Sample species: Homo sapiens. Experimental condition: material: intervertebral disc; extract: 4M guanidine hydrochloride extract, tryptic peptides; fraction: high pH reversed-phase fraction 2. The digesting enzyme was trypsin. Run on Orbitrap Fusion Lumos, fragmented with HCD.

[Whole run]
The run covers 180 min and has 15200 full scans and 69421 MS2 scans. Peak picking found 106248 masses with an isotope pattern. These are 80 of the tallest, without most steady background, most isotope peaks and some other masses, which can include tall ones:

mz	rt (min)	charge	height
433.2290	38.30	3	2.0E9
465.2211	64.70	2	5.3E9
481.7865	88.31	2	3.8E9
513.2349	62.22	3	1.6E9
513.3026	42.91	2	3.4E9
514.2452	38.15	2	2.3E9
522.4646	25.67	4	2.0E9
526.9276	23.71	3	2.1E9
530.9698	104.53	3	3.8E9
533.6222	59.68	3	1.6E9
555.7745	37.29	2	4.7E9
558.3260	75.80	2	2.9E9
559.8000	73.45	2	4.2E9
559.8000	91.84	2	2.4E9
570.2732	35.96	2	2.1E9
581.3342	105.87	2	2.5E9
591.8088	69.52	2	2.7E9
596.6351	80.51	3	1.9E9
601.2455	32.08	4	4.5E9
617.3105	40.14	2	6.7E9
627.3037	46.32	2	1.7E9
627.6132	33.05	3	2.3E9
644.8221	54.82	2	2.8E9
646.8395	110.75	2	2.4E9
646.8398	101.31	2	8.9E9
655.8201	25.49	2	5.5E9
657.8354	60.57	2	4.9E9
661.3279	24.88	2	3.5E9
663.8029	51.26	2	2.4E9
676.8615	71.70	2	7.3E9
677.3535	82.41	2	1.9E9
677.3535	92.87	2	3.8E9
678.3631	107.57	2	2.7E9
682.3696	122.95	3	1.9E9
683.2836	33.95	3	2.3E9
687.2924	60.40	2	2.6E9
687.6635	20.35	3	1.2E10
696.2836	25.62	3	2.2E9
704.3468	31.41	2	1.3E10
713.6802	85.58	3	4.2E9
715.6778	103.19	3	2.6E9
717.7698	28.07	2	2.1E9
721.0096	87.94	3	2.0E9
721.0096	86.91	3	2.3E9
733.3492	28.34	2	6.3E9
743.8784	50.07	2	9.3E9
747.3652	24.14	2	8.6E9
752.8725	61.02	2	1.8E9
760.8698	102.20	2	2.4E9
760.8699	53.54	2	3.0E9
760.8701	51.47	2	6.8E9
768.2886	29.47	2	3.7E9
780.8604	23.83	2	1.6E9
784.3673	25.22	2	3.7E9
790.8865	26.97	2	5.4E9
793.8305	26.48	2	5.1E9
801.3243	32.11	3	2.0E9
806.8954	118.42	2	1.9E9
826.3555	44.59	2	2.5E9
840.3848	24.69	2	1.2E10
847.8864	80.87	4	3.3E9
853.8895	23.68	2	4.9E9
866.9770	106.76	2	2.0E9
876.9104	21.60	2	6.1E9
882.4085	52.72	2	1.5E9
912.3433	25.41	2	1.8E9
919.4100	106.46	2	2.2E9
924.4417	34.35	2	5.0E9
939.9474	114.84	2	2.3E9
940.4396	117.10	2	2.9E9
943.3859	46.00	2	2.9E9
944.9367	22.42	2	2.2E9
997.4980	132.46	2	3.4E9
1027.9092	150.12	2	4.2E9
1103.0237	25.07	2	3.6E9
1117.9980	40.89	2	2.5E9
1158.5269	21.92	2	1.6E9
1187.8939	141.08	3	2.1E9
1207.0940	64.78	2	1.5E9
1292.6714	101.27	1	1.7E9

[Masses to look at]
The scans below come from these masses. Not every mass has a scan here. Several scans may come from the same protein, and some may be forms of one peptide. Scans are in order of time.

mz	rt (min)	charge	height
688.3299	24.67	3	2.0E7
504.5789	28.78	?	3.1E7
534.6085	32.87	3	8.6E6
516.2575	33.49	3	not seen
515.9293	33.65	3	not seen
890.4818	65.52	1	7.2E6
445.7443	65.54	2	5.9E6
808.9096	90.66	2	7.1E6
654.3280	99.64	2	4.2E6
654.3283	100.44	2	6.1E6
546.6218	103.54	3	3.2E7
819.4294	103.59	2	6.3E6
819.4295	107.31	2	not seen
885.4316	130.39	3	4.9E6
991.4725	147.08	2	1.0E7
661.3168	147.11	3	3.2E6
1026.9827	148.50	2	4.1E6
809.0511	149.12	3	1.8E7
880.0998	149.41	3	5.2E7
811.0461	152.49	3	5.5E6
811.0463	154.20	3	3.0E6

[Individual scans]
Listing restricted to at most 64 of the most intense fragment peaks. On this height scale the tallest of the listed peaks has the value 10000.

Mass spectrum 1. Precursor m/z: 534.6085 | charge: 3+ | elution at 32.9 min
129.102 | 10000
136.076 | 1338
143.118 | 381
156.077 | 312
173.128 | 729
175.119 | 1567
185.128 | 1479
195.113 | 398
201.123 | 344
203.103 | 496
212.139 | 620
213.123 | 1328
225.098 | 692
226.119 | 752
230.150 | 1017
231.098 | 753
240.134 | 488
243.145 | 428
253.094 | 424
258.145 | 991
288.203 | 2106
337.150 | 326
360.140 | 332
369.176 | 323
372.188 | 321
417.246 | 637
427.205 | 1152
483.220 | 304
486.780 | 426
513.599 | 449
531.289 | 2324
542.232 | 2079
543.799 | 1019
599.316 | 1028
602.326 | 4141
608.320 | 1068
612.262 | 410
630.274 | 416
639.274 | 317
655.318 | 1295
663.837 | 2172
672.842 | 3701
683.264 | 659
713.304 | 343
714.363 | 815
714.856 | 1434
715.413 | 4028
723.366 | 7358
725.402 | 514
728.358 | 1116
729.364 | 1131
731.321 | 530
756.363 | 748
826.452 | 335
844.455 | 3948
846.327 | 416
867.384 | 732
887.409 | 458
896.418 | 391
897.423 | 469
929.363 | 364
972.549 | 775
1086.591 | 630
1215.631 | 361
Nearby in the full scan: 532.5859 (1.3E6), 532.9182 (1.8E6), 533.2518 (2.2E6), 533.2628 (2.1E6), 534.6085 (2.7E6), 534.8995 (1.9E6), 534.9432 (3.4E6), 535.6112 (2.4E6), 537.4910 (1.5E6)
Top hit: [Carbamidomethyl]-VTEENKELANELR (fairly high, 85%)
Source protein: Thrombospondin-1 (THBS1, P07996)
Ion assignments:
- y1, 175.119
- y2, 288.203
- y3, 417.246
- y4, 531.289
- y5, 602.326
- y6, 715.413
- y7, 844.455
- y8, 972.549
- y8++, 486.780
- y9, 1086.591
- y9++, 543.799
- y10, 1215.631
- y10++, 608.320
- y11++, 672.842
- y12++, 723.366
- b2, 258.145
- b5, 630.274
- b7, 887.409
- y10-H2O++, 599.316
- y11-H2O++, 663.837
- y12-NH3++, 714.856
- b2-H2O, 240.134
- b3-H2O, 369.176
- b5-H2O, 612.262
- a1, 129.102
- a2, 230.150
- internal-LA, 185.128
- internal-TE-CO, 203.103
- internal-TE, 231.098
- internal-NK, 243.145
- internal-TEE, 360.140
- internal-ENK, 372.188

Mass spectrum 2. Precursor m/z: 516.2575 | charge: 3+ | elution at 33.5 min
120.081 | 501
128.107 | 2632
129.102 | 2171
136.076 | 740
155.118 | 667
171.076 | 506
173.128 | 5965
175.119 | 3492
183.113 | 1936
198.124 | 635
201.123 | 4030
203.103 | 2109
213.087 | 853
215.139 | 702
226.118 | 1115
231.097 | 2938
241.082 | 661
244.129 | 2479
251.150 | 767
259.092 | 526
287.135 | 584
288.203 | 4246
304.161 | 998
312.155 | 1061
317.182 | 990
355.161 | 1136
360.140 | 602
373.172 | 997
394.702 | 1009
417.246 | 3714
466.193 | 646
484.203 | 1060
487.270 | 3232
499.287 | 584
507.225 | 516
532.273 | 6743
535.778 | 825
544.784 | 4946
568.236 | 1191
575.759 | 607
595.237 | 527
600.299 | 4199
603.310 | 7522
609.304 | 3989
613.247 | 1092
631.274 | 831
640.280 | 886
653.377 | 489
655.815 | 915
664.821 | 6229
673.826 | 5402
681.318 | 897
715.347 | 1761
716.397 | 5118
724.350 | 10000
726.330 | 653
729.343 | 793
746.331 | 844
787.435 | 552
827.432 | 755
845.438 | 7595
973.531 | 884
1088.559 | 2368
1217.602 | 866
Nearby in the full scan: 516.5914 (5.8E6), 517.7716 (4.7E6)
Relative to scan 1, the neutral mass is about 55.05 Da lighter. Shared peaks include that scan's y1, y2 and y3.
Top hit: VTEEN[Deamidated]KELAN[Deamidated]ELR (high, 99%)
Source protein: Thrombospondin-1 (THBS1, P07996)
Ion assignments:
- y1, 175.119
- y2, 288.203
- y3, 417.246
- y4, 532.273
- y5, 603.310
- y6, 716.397
- y7, 845.438
- y8, 973.531
- y8++, 487.270
- y9, 1088.559
- y9++, 544.784
- y10, 1217.602
- y10++, 609.304
- y11++, 673.826
- y12++, 724.350
- b2, 201.123
- y7-H2O, 827.432
- y9-H2O++, 535.778
- y10-H2O++, 600.299
- y11-H2O++, 664.821
- y12-H2O++, 715.347
- b2-H2O, 183.113
- b3-H2O, 312.155
- a2, 173.128
- internal-TE-CO, 203.103
- internal-TE-H2O, 213.087
- internal-TE, 231.097
- internal-EE-H2O, 241.082
- internal-N[Deamidated]K, 244.129
- internal-EE, 259.092
- internal-EN[Deamidated]K-H2O, 355.161
- internal-TEE, 360.140
- internal-EN[Deamidated]K, 373.172

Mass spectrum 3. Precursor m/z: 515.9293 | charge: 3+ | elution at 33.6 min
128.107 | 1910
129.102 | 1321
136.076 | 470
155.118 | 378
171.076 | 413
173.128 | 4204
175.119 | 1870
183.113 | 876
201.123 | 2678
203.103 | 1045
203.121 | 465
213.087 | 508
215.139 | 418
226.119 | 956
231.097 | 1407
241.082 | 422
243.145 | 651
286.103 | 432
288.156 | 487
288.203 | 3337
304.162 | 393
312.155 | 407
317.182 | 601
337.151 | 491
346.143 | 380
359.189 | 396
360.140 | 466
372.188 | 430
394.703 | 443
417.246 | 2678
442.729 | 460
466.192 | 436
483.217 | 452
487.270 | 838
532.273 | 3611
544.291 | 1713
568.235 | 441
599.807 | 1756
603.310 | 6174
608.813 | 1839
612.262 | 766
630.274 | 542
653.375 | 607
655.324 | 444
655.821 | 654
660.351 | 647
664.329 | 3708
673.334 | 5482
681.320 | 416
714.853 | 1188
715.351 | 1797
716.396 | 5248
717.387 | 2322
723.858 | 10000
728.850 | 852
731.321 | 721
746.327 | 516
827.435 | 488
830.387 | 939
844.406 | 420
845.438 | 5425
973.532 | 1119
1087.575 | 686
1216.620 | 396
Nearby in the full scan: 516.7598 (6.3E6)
Against scan 2, this peptide measures about 0.98 Da lighter. The peaks in common include that scan's y2, y3, y4, y5, y6, y7, y8 and y8++. Moved by the same mass, divided by the ion's charge: that scan's y9 to 1087.575, y9++ to 544.291, y10 to 1216.620, y10++ to 608.813, y11++ to 673.334.
Top hit: VTEENKELAN[Deamidated]ELR (high, 99%)
Source protein: Thrombospondin-1 (THBS1, P07996)
Ion assignments:
- y1, 175.119
- y2, 288.203
- y3, 417.246
- y4, 532.273
- y5, 603.310
- y6, 716.396
- y7, 845.438
- y8, 973.532
- y8++, 487.270
- y9, 1087.575
- y9++, 544.291
- y10, 1216.620
- y10++, 608.813
- y11++, 673.334
- y12++, 723.858
- b2, 201.123
- b7, 830.387
- y10-H2O++, 599.807
- y11-H2O++, 664.329
- y12-H2O++, 714.853
- y12-NH3++, 715.351
- b2-H2O, 183.113
- b3-H2O, 312.155
- a2, 173.128
- internal-TE-CO, 203.103
- internal-TE-H2O, 213.087
- internal-TE, 231.097
- internal-NK, 243.145
- internal-TEE, 360.140
- internal-ENK, 372.188

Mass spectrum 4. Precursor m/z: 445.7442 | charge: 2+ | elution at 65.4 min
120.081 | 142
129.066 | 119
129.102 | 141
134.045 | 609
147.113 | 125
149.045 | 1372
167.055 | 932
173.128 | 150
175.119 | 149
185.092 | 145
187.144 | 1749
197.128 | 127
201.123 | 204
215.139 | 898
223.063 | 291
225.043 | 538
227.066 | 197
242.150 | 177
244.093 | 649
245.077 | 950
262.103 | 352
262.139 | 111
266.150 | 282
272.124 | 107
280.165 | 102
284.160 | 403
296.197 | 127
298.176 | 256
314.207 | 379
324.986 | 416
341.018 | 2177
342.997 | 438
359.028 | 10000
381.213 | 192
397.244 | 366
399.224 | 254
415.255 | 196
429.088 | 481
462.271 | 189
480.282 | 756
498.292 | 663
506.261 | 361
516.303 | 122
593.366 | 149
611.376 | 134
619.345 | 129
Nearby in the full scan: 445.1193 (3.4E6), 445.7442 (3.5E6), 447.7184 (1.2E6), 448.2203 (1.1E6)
Top hit: TIVTTLQD (high, 99%)
Source protein: Thrombospondin-1 (THBS1, P07996)
Ion assignments:
- y1, 134.045
- y2, 262.103
- b2, 215.139
- b3, 314.207
- b4, 415.255
- b5, 516.303
- y2-H2O, 244.093
- y2-NH3, 245.077
- b2-H2O, 197.128
- b3-H2O, 296.197
- b4-H2O, 397.244
- b5-H2O, 498.292
- b6-H2O, 611.376
- a2, 187.144

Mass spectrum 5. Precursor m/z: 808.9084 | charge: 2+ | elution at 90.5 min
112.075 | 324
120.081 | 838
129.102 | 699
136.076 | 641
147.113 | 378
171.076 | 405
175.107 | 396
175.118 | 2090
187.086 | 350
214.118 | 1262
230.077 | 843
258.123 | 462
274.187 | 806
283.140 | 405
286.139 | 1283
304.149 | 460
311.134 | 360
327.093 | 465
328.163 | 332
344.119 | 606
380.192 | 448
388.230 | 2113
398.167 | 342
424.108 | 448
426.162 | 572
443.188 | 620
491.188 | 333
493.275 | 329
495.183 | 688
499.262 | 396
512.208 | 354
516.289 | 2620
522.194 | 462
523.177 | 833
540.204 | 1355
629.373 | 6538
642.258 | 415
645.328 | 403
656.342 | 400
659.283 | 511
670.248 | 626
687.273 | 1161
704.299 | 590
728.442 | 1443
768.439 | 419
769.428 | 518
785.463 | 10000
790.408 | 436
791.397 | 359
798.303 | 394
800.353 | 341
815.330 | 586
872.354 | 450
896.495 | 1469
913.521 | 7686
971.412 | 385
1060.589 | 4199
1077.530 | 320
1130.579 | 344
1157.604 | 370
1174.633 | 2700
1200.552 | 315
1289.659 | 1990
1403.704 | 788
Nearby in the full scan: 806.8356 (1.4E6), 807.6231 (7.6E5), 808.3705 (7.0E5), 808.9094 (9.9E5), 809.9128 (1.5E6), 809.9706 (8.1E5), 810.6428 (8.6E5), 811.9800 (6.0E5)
Top hit: GGVNDNFQGVLQNVR (high, 99%)
Source protein: Thrombospondin-1 (THBS1, P07996)
Ion assignments:
- y1, 175.118
- y2, 274.187
- y3, 388.230
- y4, 516.289
- y5, 629.373
- y6, 728.442
- y7, 785.463
- y8, 913.521
- y9, 1060.589
- y10, 1174.633
- y11, 1289.659
- y11++, 645.328
- y12, 1403.704
- b3, 214.118
- b4, 328.163
- b5, 443.188
- b7, 704.299
- y4-NH3, 499.262
- y7-NH3, 768.439
- y8-NH3, 896.495
- y10-NH3, 1157.604
- b4-NH3, 311.134
- b5-NH3, 426.162
- b6-NH3, 540.204
- b7-NH3, 687.273
- b8-NH3, 815.330
- b9-NH3, 872.354
- internal-ND, 230.077
- internal-NDN, 344.119
- internal-NDNF, 491.188
- imm F, 120.081

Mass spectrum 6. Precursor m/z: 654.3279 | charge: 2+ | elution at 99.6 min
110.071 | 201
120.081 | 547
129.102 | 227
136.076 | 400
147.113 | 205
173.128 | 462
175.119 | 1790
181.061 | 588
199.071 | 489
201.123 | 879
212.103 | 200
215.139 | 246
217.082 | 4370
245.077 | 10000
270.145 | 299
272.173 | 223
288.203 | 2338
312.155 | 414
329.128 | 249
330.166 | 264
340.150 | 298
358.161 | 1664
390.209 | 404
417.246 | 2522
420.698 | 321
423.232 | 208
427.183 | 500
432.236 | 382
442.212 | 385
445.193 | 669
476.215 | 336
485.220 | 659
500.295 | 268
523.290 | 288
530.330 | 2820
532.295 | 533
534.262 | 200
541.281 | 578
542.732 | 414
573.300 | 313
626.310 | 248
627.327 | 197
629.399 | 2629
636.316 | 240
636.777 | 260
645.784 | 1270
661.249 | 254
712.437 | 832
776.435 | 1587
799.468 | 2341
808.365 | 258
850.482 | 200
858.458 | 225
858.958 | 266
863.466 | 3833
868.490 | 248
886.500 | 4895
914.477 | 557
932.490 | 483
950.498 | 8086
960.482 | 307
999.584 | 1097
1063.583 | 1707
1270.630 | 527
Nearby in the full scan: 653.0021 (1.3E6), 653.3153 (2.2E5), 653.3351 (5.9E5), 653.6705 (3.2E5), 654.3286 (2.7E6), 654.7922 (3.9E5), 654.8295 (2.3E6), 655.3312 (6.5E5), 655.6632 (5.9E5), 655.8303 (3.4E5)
Top hit: DELSSM[Oxidation]VLELR (high, 99%)
Source protein: Thrombospondin-1 (THBS1, P07996)
Ion assignments:
- y1, 175.119
- y2, 288.203
- y3, 417.246
- y4, 530.330
- y5, 629.399
- y6, 776.435
- y7, 863.466
- y7++, 432.236
- y8, 950.498
- y9, 1063.583
- y9++, 532.295
- b2, 245.077
- b3, 358.161
- b4, 445.193
- y6-CH4SO, 712.437
- y7-CH4SO, 799.468
- y7-H2O++, 423.232
- y8-CH4SO, 886.500
- y8-H2O, 932.490
- y9-CH4SO, 999.584
- y9-CH4SO++, 500.295
- y9-H2O++, 523.290
- b3-H2O, 340.150
- b4-H2O, 427.183
- b6-H2O, 661.249
- a2, 217.082
- a3, 330.166
- internal-LS-CO, 173.128
- internal-LS, 201.123

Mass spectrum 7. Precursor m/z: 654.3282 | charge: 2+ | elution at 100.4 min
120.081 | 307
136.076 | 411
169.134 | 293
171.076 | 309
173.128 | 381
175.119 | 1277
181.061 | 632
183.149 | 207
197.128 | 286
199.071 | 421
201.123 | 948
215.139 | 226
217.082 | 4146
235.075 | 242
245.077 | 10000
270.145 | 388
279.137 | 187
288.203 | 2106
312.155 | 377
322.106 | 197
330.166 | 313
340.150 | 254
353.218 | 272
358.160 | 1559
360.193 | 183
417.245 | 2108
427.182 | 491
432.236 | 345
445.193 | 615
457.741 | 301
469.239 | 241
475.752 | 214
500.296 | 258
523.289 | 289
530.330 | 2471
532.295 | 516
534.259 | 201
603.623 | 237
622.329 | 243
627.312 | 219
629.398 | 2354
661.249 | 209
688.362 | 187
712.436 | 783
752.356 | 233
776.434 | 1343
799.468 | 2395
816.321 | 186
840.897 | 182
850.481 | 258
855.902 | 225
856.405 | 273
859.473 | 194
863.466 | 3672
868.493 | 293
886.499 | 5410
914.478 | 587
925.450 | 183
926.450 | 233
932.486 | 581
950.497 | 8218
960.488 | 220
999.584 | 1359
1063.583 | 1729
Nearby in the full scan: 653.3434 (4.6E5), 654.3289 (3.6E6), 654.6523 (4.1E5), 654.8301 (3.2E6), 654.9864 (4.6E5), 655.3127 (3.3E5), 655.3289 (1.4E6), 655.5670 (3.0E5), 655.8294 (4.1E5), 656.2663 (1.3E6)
Same precursor as scan 6. Recurring here: scan 6's y4, y5, y6, y7, y7++, y8, y9 and y9++.
Top hit: DELSSM[Oxidation]VLELR (high, 99%)
Source protein: Thrombospondin-1 (THBS1, P07996)
Ion assignments:
- y1, 175.119
- y2, 288.203
- y3, 417.245
- y4, 530.330
- y5, 629.398
- y6, 776.434
- y7, 863.466
- y7++, 432.236
- y8, 950.497
- y8++, 475.752
- y9, 1063.583
- y9++, 532.295
- b2, 245.077
- b3, 358.160
- b4, 445.193
- y6-CH4SO, 712.436
- y7-CH4SO, 799.468
- y8-CH4SO, 886.499
- y8-H2O, 932.486
- y9-CH4SO, 999.584
- y9-CH4SO++, 500.296
- y9-H2O++, 523.289
- b3-H2O, 340.150
- b4-H2O, 427.182
- b6-H2O, 661.249
- a2, 217.082
- a3, 330.166
- p-CH4SO++, 622.329
- internal-LS-CO, 173.128
- internal-LS, 201.123
- internal-SM[Oxidation], 235.075
- internal-SSM[Oxidation], 322.106
- internal-M[Oxidation]VL, 360.193

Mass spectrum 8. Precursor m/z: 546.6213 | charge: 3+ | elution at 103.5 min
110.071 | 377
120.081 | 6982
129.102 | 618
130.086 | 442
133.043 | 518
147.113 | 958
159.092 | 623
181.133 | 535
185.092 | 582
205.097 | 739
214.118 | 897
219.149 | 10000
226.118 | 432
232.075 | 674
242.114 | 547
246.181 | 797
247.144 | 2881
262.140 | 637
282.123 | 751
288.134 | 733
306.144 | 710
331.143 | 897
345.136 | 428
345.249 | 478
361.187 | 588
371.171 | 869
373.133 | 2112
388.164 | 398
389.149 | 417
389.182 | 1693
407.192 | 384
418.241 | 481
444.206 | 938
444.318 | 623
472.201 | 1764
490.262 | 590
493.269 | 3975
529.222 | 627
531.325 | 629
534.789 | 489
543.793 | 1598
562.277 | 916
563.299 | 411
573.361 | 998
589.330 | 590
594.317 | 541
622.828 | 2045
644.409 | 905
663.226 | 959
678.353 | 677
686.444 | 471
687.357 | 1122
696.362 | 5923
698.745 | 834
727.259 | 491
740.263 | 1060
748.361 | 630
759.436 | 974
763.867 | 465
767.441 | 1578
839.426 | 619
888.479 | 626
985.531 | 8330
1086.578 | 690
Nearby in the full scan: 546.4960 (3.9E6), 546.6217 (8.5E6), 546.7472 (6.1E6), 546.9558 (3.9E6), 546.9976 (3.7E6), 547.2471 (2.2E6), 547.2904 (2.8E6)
Top hit: FVFGTTPEDILRN[Deamidated]K (high, 99%)
Source protein: Thrombospondin-1 (THBS1, P07996)
Ion assignments:
- y1, 147.113
- y2, 262.140
- y3, 418.241
- y4, 531.325
- y5, 644.409
- y6, 759.436
- y7, 888.479
- y8, 985.531
- y8++, 493.269
- y9, 1086.578
- y9++, 543.793
- y10++, 594.317
- y11++, 622.828
- y12++, 696.362
- b2, 247.144
- y1-H2O, 129.102
- y1-NH3, 130.086
- y9-H2O++, 534.789
- y12-H2O++, 687.357
- a2, 219.149
- internal-FG, 205.097
- internal-FGT-H2O, 288.134
- internal-FGT, 306.144
- internal-FGTT, 407.192
- imm F, 120.081

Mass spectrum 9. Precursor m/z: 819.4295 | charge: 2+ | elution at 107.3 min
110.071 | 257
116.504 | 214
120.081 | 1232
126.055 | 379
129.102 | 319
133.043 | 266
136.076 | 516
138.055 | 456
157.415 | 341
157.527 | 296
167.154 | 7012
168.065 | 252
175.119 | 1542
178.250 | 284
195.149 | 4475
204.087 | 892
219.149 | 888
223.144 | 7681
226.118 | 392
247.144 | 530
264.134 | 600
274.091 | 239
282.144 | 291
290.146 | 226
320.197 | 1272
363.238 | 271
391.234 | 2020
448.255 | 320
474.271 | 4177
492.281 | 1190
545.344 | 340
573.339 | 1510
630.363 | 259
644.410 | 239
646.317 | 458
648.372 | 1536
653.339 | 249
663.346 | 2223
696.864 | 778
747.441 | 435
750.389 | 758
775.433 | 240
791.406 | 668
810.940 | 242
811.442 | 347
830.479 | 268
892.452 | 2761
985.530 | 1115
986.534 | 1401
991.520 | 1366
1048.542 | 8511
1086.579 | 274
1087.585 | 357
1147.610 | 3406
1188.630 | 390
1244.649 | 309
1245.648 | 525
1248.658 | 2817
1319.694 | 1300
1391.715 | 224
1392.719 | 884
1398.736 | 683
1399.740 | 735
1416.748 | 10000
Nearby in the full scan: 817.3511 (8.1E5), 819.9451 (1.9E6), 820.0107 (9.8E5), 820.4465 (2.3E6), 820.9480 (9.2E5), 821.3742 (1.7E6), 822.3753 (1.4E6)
Top hit: FVFGTTPEDILRN[Deamidated]K (very low, 35%)
Source protein: Thrombospondin-1 (THBS1, P07996), if the peptide is right
Ion assignments:
- y5, 644.410
- y8, 985.530
- y9, 1086.579
- y11, 1244.649
- y12, 1391.715
- b2, 247.144
- b7, 750.389
- y1-H2O, 129.102
- a2, 219.149
- imm F, 120.081
- y9 iso1, 1087.585

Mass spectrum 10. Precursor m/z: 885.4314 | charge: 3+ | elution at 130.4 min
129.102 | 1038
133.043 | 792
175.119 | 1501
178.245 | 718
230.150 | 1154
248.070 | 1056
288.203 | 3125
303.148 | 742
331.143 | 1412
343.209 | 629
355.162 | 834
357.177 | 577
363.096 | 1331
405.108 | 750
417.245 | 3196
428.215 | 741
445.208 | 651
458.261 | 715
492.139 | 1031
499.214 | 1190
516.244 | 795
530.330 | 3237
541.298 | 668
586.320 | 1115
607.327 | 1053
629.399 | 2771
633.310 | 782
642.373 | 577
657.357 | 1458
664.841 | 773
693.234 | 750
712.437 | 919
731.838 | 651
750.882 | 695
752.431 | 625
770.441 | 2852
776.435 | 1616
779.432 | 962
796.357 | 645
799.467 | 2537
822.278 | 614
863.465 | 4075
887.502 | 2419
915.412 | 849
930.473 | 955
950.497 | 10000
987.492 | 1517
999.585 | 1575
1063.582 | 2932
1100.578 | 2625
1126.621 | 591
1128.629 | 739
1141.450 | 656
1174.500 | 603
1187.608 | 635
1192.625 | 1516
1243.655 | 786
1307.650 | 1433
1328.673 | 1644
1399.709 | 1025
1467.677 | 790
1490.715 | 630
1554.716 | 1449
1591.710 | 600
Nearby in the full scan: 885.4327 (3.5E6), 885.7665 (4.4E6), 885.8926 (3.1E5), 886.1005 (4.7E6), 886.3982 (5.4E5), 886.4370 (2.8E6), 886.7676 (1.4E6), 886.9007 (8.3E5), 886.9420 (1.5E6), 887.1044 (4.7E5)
Relative to scan 7, the neutral mass is about 1346.63 Da heavier. Shared peaks include scan 7's y2, y3, y4, y5, y6, y7, y8 and y9. Moved by the same mass: that scan's b2 to 1591.710 (b14 here).
Top hit: TKDLQAIC[Carbamidomethyl]GISC[Carbamidomethyl]DELSSM[Oxidation]VLELR (high, 99%)
Source protein: Thrombospondin-1 (THBS1, P07996)
Ion assignments:
- y1, 175.119
- y2, 288.203
- y3, 417.245
- y4, 530.330
- y5, 629.399
- y6, 776.435
- y7, 863.465
- y8, 950.497
- y9, 1063.582
- y10, 1192.625
- y11, 1307.650
- y12, 1467.677
- y13, 1554.716
- b2, 230.150
- b4, 458.261
- b5, 586.320
- b6, 657.357
- b7, 770.441
- b8, 930.473
- b9, 987.492
- b10, 1100.578
- b11, 1187.608
- b13++, 731.838
- b14, 1591.710
- b14++, 796.357
- y6-CH4SO, 712.437
- y7-CH4SO, 799.467
- y9-CH4SO, 999.585
- y10-CH4SO, 1128.629
- y11-CH4SO, 1243.655
- y13-CH4SO, 1490.715
- b7-H2O, 752.431
- internal-SC[Carbamidomethyl], 248.070
- internal-IC[Carbamidomethyl]G, 331.143
- internal-DLQ, 357.177
- internal-SC[Carbamidomethyl]D, 363.096
- internal-C[Carbamidomethyl]DE, 405.108
- internal-DLQA, 428.215
- internal-SC[Carbamidomethyl]DE, 492.139
- imm C(cam), 133.043

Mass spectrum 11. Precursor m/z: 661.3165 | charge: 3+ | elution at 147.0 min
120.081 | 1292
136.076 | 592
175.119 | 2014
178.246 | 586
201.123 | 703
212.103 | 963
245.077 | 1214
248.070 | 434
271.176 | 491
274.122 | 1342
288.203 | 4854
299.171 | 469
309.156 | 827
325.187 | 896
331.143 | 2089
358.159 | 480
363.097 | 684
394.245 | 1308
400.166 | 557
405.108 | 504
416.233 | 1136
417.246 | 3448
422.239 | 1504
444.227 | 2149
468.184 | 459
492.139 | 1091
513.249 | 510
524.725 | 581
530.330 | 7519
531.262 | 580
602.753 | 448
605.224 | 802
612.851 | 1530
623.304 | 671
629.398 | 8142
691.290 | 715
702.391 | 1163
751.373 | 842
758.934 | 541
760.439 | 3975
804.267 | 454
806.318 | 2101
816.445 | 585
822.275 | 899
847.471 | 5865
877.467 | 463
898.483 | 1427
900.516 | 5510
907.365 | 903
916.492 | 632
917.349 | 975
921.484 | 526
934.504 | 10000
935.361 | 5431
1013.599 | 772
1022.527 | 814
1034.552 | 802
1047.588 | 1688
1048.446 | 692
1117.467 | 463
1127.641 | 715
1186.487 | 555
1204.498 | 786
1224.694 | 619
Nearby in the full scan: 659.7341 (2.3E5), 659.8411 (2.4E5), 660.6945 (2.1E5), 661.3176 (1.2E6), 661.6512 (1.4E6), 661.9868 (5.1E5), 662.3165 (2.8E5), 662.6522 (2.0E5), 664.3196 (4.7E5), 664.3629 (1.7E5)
Relative to scan 10, the neutral mass is about 672.34 Da lighter. Shared peaks include scan 10's y1, y2, y3, y4 and y5.
Top hit: IC[Carbamidomethyl]GISC[Carbamidomethyl]DELSSMVLELR (high, 99%)
Source protein: Thrombospondin-1 (THBS1, P07996)
Ion assignments:
- y1, 175.119
- y2, 288.203
- y3, 417.246
- y4, 530.330
- y5, 629.398
- y6, 760.439
- y7, 847.471
- y8, 934.504
- y9, 1047.588
- b2, 274.122
- b3, 331.143
- b4, 444.227
- b5, 531.262
- b6, 691.290
- b7, 806.318
- b8, 935.361
- b9, 1048.446
- y2-NH3, 271.176
- y8-H2O, 916.492
- b5-H2O, 513.249
- b8-H2O, 917.349
- b10-H2O, 1117.467
- b11-H2O, 1204.498
- a4, 416.233
- a8, 907.365
- internal-IS, 201.123
- internal-DE, 245.077
- internal-SC[Carbamidomethyl], 248.070
- internal-DEL, 358.159
- internal-SC[Carbamidomethyl]D, 363.097
- internal-C[Carbamidomethyl]DE, 405.108
- internal-SC[Carbamidomethyl]DE, 492.139

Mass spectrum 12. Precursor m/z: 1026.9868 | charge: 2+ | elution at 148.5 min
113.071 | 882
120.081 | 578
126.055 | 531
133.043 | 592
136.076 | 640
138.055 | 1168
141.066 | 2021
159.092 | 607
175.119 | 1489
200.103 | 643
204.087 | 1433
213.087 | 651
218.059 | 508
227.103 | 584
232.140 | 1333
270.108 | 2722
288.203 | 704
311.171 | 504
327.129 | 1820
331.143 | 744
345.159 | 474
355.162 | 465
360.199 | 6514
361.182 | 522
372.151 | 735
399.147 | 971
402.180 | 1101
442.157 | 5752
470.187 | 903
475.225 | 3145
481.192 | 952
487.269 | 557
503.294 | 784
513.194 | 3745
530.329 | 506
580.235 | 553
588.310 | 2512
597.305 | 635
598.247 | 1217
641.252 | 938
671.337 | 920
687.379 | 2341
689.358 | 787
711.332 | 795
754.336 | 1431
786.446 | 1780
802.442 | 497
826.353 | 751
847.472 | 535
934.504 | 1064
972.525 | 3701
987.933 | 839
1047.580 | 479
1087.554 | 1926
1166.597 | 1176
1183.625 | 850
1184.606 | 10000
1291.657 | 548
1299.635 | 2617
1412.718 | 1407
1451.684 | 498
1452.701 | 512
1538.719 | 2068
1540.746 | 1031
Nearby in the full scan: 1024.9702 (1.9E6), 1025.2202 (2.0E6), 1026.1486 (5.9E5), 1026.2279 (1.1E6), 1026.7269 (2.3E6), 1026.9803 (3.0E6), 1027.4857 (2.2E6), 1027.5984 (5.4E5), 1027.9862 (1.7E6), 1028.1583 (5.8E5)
Compared with scan 11, the neutral mass is about 71.03 Da heavier. Recurring here: scan 11's y1, y2, y4, y7, y8 and y9. Shifted by that mass: scan 11's b2 to 345.159 (b3 here), b3 to 402.180 (b4 here).
Top hit: AIC[Carbamidomethyl]GISC[Carbamidomethyl]DELSSMVLELR (fairly high, 90%)
Source protein: Thrombospondin-1 (THBS1, P07996)
Ion assignments:
- y1, 175.119
- y2, 288.203
- y4, 530.329
- y7, 847.472
- y8, 934.504
- y9, 1047.580
- y11, 1291.657
- y12, 1451.684
- y13, 1538.719
- b3, 345.159
- b4, 402.180
- imm C(cam), 133.043

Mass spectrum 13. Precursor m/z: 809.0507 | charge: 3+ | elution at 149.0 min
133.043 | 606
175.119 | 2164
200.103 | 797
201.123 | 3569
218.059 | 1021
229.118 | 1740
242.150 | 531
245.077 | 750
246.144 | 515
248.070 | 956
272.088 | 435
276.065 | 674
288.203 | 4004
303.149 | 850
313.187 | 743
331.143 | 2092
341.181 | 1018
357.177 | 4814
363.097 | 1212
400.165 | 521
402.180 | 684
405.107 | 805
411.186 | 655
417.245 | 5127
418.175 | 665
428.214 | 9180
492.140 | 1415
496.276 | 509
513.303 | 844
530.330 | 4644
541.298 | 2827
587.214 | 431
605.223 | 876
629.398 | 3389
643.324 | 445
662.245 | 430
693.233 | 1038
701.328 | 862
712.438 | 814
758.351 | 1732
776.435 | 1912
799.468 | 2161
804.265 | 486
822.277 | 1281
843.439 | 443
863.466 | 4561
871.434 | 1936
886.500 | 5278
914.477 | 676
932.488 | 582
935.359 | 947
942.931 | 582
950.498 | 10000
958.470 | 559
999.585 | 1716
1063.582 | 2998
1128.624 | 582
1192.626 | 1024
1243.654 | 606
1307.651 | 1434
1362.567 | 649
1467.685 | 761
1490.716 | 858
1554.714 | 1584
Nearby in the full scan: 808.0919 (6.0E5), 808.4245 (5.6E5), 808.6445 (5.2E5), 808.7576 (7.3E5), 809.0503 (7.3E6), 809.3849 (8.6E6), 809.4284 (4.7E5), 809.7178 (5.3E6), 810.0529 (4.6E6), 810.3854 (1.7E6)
Against scan 10, this peptide measures about 229.14 Da lighter. Recurring here: scan 10's y6, y7, y8, y9, y10, y11, y12 and y13. Shifted by that mass: scan 10's b4 to 229.118 (b2 here), b5 to 357.177 (b3 here), b6 to 428.214 (b4 here), b7 to 541.298 (b5 here), b8 to 701.328 (b6 here).
Top hit: DLQAIC[Carbamidomethyl]GISC[Carbamidomethyl]DELSSM[Oxidation]VLELR (high, 99%)
Source protein: Thrombospondin-1 (THBS1, P07996)
Ion assignments:
- y1, 175.119
- y2, 288.203
- y3, 417.245
- y4, 530.330
- y5, 629.398
- y6, 776.435
- y7, 863.466
- y8, 950.498
- y9, 1063.582
- y10, 1192.626
- y11, 1307.651
- y12, 1467.685
- y13, 1554.714
- y16++, 942.931
- b2, 229.118
- b3, 357.177
- b4, 428.214
- b5, 541.298
- b6, 701.328
- b7, 758.351
- b8, 871.434
- b9, 958.470
- b12, 1362.567
- y4-NH3, 513.303
- y6-CH4SO, 712.438
- y7-CH4SO, 799.468
- y8-CH4SO, 886.500
- y8-H2O, 932.488
- y9-CH4SO, 999.585
- y10-CH4SO, 1128.624
- y11-CH4SO, 1243.654
- y13-CH4SO, 1490.716
- b4-NH3, 411.186
- a2, 201.123
- a8, 843.439
- internal-QA, 200.103
- internal-C[Carbamidomethyl]G, 218.059
- internal-LQ, 242.150
- internal-DE, 245.077
- internal-SC[Carbamidomethyl], 248.070
- internal-C[Carbamidomethyl]D, 276.065
- internal-LQA, 313.187
- internal-IC[Carbamidomethyl]G, 331.143
- internal-SC[Carbamidomethyl]D, 363.097
- internal-AIC[Carbamidomethyl]G, 402.180
- internal-C[Carbamidomethyl]DE, 405.107
- internal-C[Carbamidomethyl]GIS, 418.175
- internal-SC[Carbamidomethyl]DE, 492.140
- imm C(cam), 133.043

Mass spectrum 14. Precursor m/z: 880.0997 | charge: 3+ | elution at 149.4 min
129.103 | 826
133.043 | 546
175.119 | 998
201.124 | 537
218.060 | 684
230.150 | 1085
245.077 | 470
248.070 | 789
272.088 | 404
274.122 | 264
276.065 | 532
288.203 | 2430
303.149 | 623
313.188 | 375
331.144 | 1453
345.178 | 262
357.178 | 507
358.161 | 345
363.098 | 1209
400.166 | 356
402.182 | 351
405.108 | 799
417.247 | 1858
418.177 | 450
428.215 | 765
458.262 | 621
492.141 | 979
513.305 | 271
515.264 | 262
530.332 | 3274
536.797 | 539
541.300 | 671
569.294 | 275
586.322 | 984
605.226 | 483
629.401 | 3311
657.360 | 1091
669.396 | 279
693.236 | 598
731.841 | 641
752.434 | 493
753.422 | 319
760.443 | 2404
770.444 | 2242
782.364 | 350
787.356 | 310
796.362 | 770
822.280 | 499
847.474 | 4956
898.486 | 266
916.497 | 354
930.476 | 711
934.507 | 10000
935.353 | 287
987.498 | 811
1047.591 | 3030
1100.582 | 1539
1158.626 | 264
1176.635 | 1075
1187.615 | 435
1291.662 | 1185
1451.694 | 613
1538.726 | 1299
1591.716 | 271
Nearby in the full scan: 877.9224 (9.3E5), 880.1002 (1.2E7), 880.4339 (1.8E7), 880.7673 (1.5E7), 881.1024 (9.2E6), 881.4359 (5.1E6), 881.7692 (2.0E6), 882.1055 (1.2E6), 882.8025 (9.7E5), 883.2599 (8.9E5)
Compared with scan 10, the neutral mass is about 16.00 Da lighter. Shared peaks include that scan's b13++, b14, b14++, y1, y2, y3, y4 and y5. Shifted by that mass: scan 10's y6 to 760.443, y7 to 847.474, y8 to 934.507, y9 to 1047.591, y10 to 1176.635.
Top hit: TKDLQAIC[Carbamidomethyl]GISC[Carbamidomethyl]DELSSMVLELR (high, 98%)
Source protein: Thrombospondin-1 (THBS1, P07996)
Ion assignments:
- y1, 175.119
- y2, 288.203
- y3, 417.247
- y4, 530.332
- y5, 629.401
- y6, 760.443
- y7, 847.474
- y8, 934.507
- y9, 1047.591
- y10, 1176.635
- y11, 1291.662
- y12, 1451.694
- y13, 1538.726
- b2, 230.150
- b3, 345.178
- b4, 458.262
- b5, 586.322
- b6, 657.360
- b7, 770.444
- b8, 930.476
- b9, 987.498
- b10, 1100.582
- b11, 1187.615
- b13++, 731.841
- b14, 1591.716
- b14++, 796.362
- y4-NH3, 513.305
- y8-H2O, 916.497
- y10-H2O, 1158.626
- b5-NH3, 569.294
- b7-H2O, 752.434
- b7-NH3, 753.422
- b14-H2O++, 787.356
- internal-IS, 201.124
- internal-C[Carbamidomethyl]G, 218.060
- internal-DE, 245.077
- internal-SC[Carbamidomethyl], 248.070
- internal-IC[Carbamidomethyl], 274.122
- internal-C[Carbamidomethyl]D, 276.065
- internal-LQA, 313.188
- internal-IC[Carbamidomethyl]G, 331.144
- internal-DLQ, 357.178
- internal-DEL, 358.161
- internal-SC[Carbamidomethyl]D, 363.098
- internal-AIC[Carbamidomethyl]G, 402.182
- internal-C[Carbamidomethyl]DE, 405.108
- internal-C[Carbamidomethyl]GIS, 418.177
- internal-DLQA, 428.215
- internal-SC[Carbamidomethyl]DE, 492.141
- imm C(cam), 133.043

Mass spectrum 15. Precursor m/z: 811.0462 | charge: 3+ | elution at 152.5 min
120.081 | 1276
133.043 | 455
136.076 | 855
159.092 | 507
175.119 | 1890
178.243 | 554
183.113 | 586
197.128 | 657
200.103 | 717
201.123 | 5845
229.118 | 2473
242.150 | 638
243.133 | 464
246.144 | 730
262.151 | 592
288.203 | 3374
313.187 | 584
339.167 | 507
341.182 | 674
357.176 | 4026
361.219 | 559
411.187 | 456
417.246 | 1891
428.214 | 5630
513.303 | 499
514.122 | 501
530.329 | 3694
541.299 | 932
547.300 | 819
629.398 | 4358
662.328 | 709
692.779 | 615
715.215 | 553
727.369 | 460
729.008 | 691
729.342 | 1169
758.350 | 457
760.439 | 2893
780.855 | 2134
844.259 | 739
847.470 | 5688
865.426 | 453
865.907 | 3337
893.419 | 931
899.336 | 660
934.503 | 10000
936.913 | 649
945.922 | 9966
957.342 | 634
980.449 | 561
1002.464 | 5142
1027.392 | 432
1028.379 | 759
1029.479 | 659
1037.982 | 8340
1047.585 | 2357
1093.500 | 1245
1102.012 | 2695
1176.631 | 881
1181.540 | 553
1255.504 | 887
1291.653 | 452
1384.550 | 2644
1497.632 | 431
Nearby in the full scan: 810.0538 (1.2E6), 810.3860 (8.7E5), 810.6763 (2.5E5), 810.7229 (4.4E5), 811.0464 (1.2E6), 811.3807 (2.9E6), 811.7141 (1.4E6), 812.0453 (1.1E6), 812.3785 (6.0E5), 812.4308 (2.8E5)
Top hit: not identified

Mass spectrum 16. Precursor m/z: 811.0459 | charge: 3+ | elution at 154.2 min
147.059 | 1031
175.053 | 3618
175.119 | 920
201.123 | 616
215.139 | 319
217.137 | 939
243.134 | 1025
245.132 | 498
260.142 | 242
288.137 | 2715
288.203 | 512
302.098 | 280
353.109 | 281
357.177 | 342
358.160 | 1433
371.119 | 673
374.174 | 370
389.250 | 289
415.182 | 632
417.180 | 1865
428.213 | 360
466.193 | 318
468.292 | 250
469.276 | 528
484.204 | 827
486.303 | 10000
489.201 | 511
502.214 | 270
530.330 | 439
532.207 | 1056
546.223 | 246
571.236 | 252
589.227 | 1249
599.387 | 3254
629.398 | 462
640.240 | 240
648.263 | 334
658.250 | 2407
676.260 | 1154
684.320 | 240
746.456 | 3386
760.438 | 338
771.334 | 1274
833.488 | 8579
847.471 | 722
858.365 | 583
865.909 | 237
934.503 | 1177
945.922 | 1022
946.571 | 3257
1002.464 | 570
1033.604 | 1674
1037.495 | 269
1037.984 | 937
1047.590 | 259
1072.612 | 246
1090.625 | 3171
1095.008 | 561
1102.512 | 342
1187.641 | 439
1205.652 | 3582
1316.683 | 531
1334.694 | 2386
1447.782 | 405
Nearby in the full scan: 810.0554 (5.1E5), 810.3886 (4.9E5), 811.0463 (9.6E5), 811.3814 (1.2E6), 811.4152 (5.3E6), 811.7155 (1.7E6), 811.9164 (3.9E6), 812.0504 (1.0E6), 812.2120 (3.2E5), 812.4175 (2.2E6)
Top hit: DLQAIC[Carbamidomethyl]GISC[Carbamidomethyl]DELSSMVLELR + a sodium ion in place of a proton (+21.982 Da) (site open) (low, 40%)
Source protein: Thrombospondin-1 (THBS1, P07996), if the peptide is right
Ion assignments:
- y1, 175.119
- y2, 288.203
- y4, 530.330
- y5, 629.398
- y6, 760.438
- y7, 847.471
- y8, 934.503
- y9, 1047.590
- y15++, 865.909
- y16++, 945.922
- y17++, 1002.464
- y18++, 1037.984
- b3, 357.177
- b4, 428.213
- a2, 201.123

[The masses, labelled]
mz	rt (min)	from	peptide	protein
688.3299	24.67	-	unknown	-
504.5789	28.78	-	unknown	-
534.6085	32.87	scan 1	[Carbamidomethyl]-VTEENKELANELR	THBS1
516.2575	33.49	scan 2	VTEEN[Deamidated]KELAN[Deamidated]ELR	THBS1
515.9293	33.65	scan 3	VTEENKELAN[Deamidated]ELR	THBS1
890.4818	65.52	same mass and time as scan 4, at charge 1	TIVTTLQD	THBS1
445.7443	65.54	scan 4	TIVTTLQD	THBS1
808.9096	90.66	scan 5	GGVNDNFQGVLQNVR	THBS1
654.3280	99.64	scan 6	DELSSM[Oxidation]VLELR	THBS1
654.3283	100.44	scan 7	DELSSM[Oxidation]VLELR	THBS1
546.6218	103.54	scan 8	FVFGTTPEDILRN[Deamidated]K	THBS1
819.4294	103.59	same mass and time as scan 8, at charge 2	FVFGTTPEDILRN[Deamidated]K	THBS1
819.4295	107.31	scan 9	FVFGTTPEDILRN[Deamidated]K (only a guess)	THBS1, if the peptide is right
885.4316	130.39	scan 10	TKDLQAIC[Carbamidomethyl]GISC[Carbamidomethyl]DELSSM[Oxidation]VLELR	THBS1
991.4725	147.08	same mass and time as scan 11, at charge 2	IC[Carbamidomethyl]GISC[Carbamidomethyl]DELSSMVLELR	THBS1
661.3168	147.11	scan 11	IC[Carbamidomethyl]GISC[Carbamidomethyl]DELSSMVLELR	THBS1
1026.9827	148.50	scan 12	AIC[Carbamidomethyl]GISC[Carbamidomethyl]DELSSMVLELR	THBS1
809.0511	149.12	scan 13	DLQAIC[Carbamidomethyl]GISC[Carbamidomethyl]DELSSM[Oxidation]VLELR	THBS1
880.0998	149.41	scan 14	TKDLQAIC[Carbamidomethyl]GISC[Carbamidomethyl]DELSSMVLELR	THBS1
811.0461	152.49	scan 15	unknown	-
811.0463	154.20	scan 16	DLQAIC[Carbamidomethyl]GISC[Carbamidomethyl]DELSSMVLELR, carrying a sodium ion in place of a proton (+21.982 Da) at an undetermined site (only a guess)	THBS1, if the peptide is right

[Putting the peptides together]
- Scans 1, 2, 3, 4, 5, 6, 7, 8, 10, 11, 12, 13 and 14: 9 peptides of Thrombospondin-1 (THBS1, P07996). These scans cover residues 202-230, 263-285, 289-296 and 301-313 of its 1170 residues. Scans 9 and 16 may belong here too.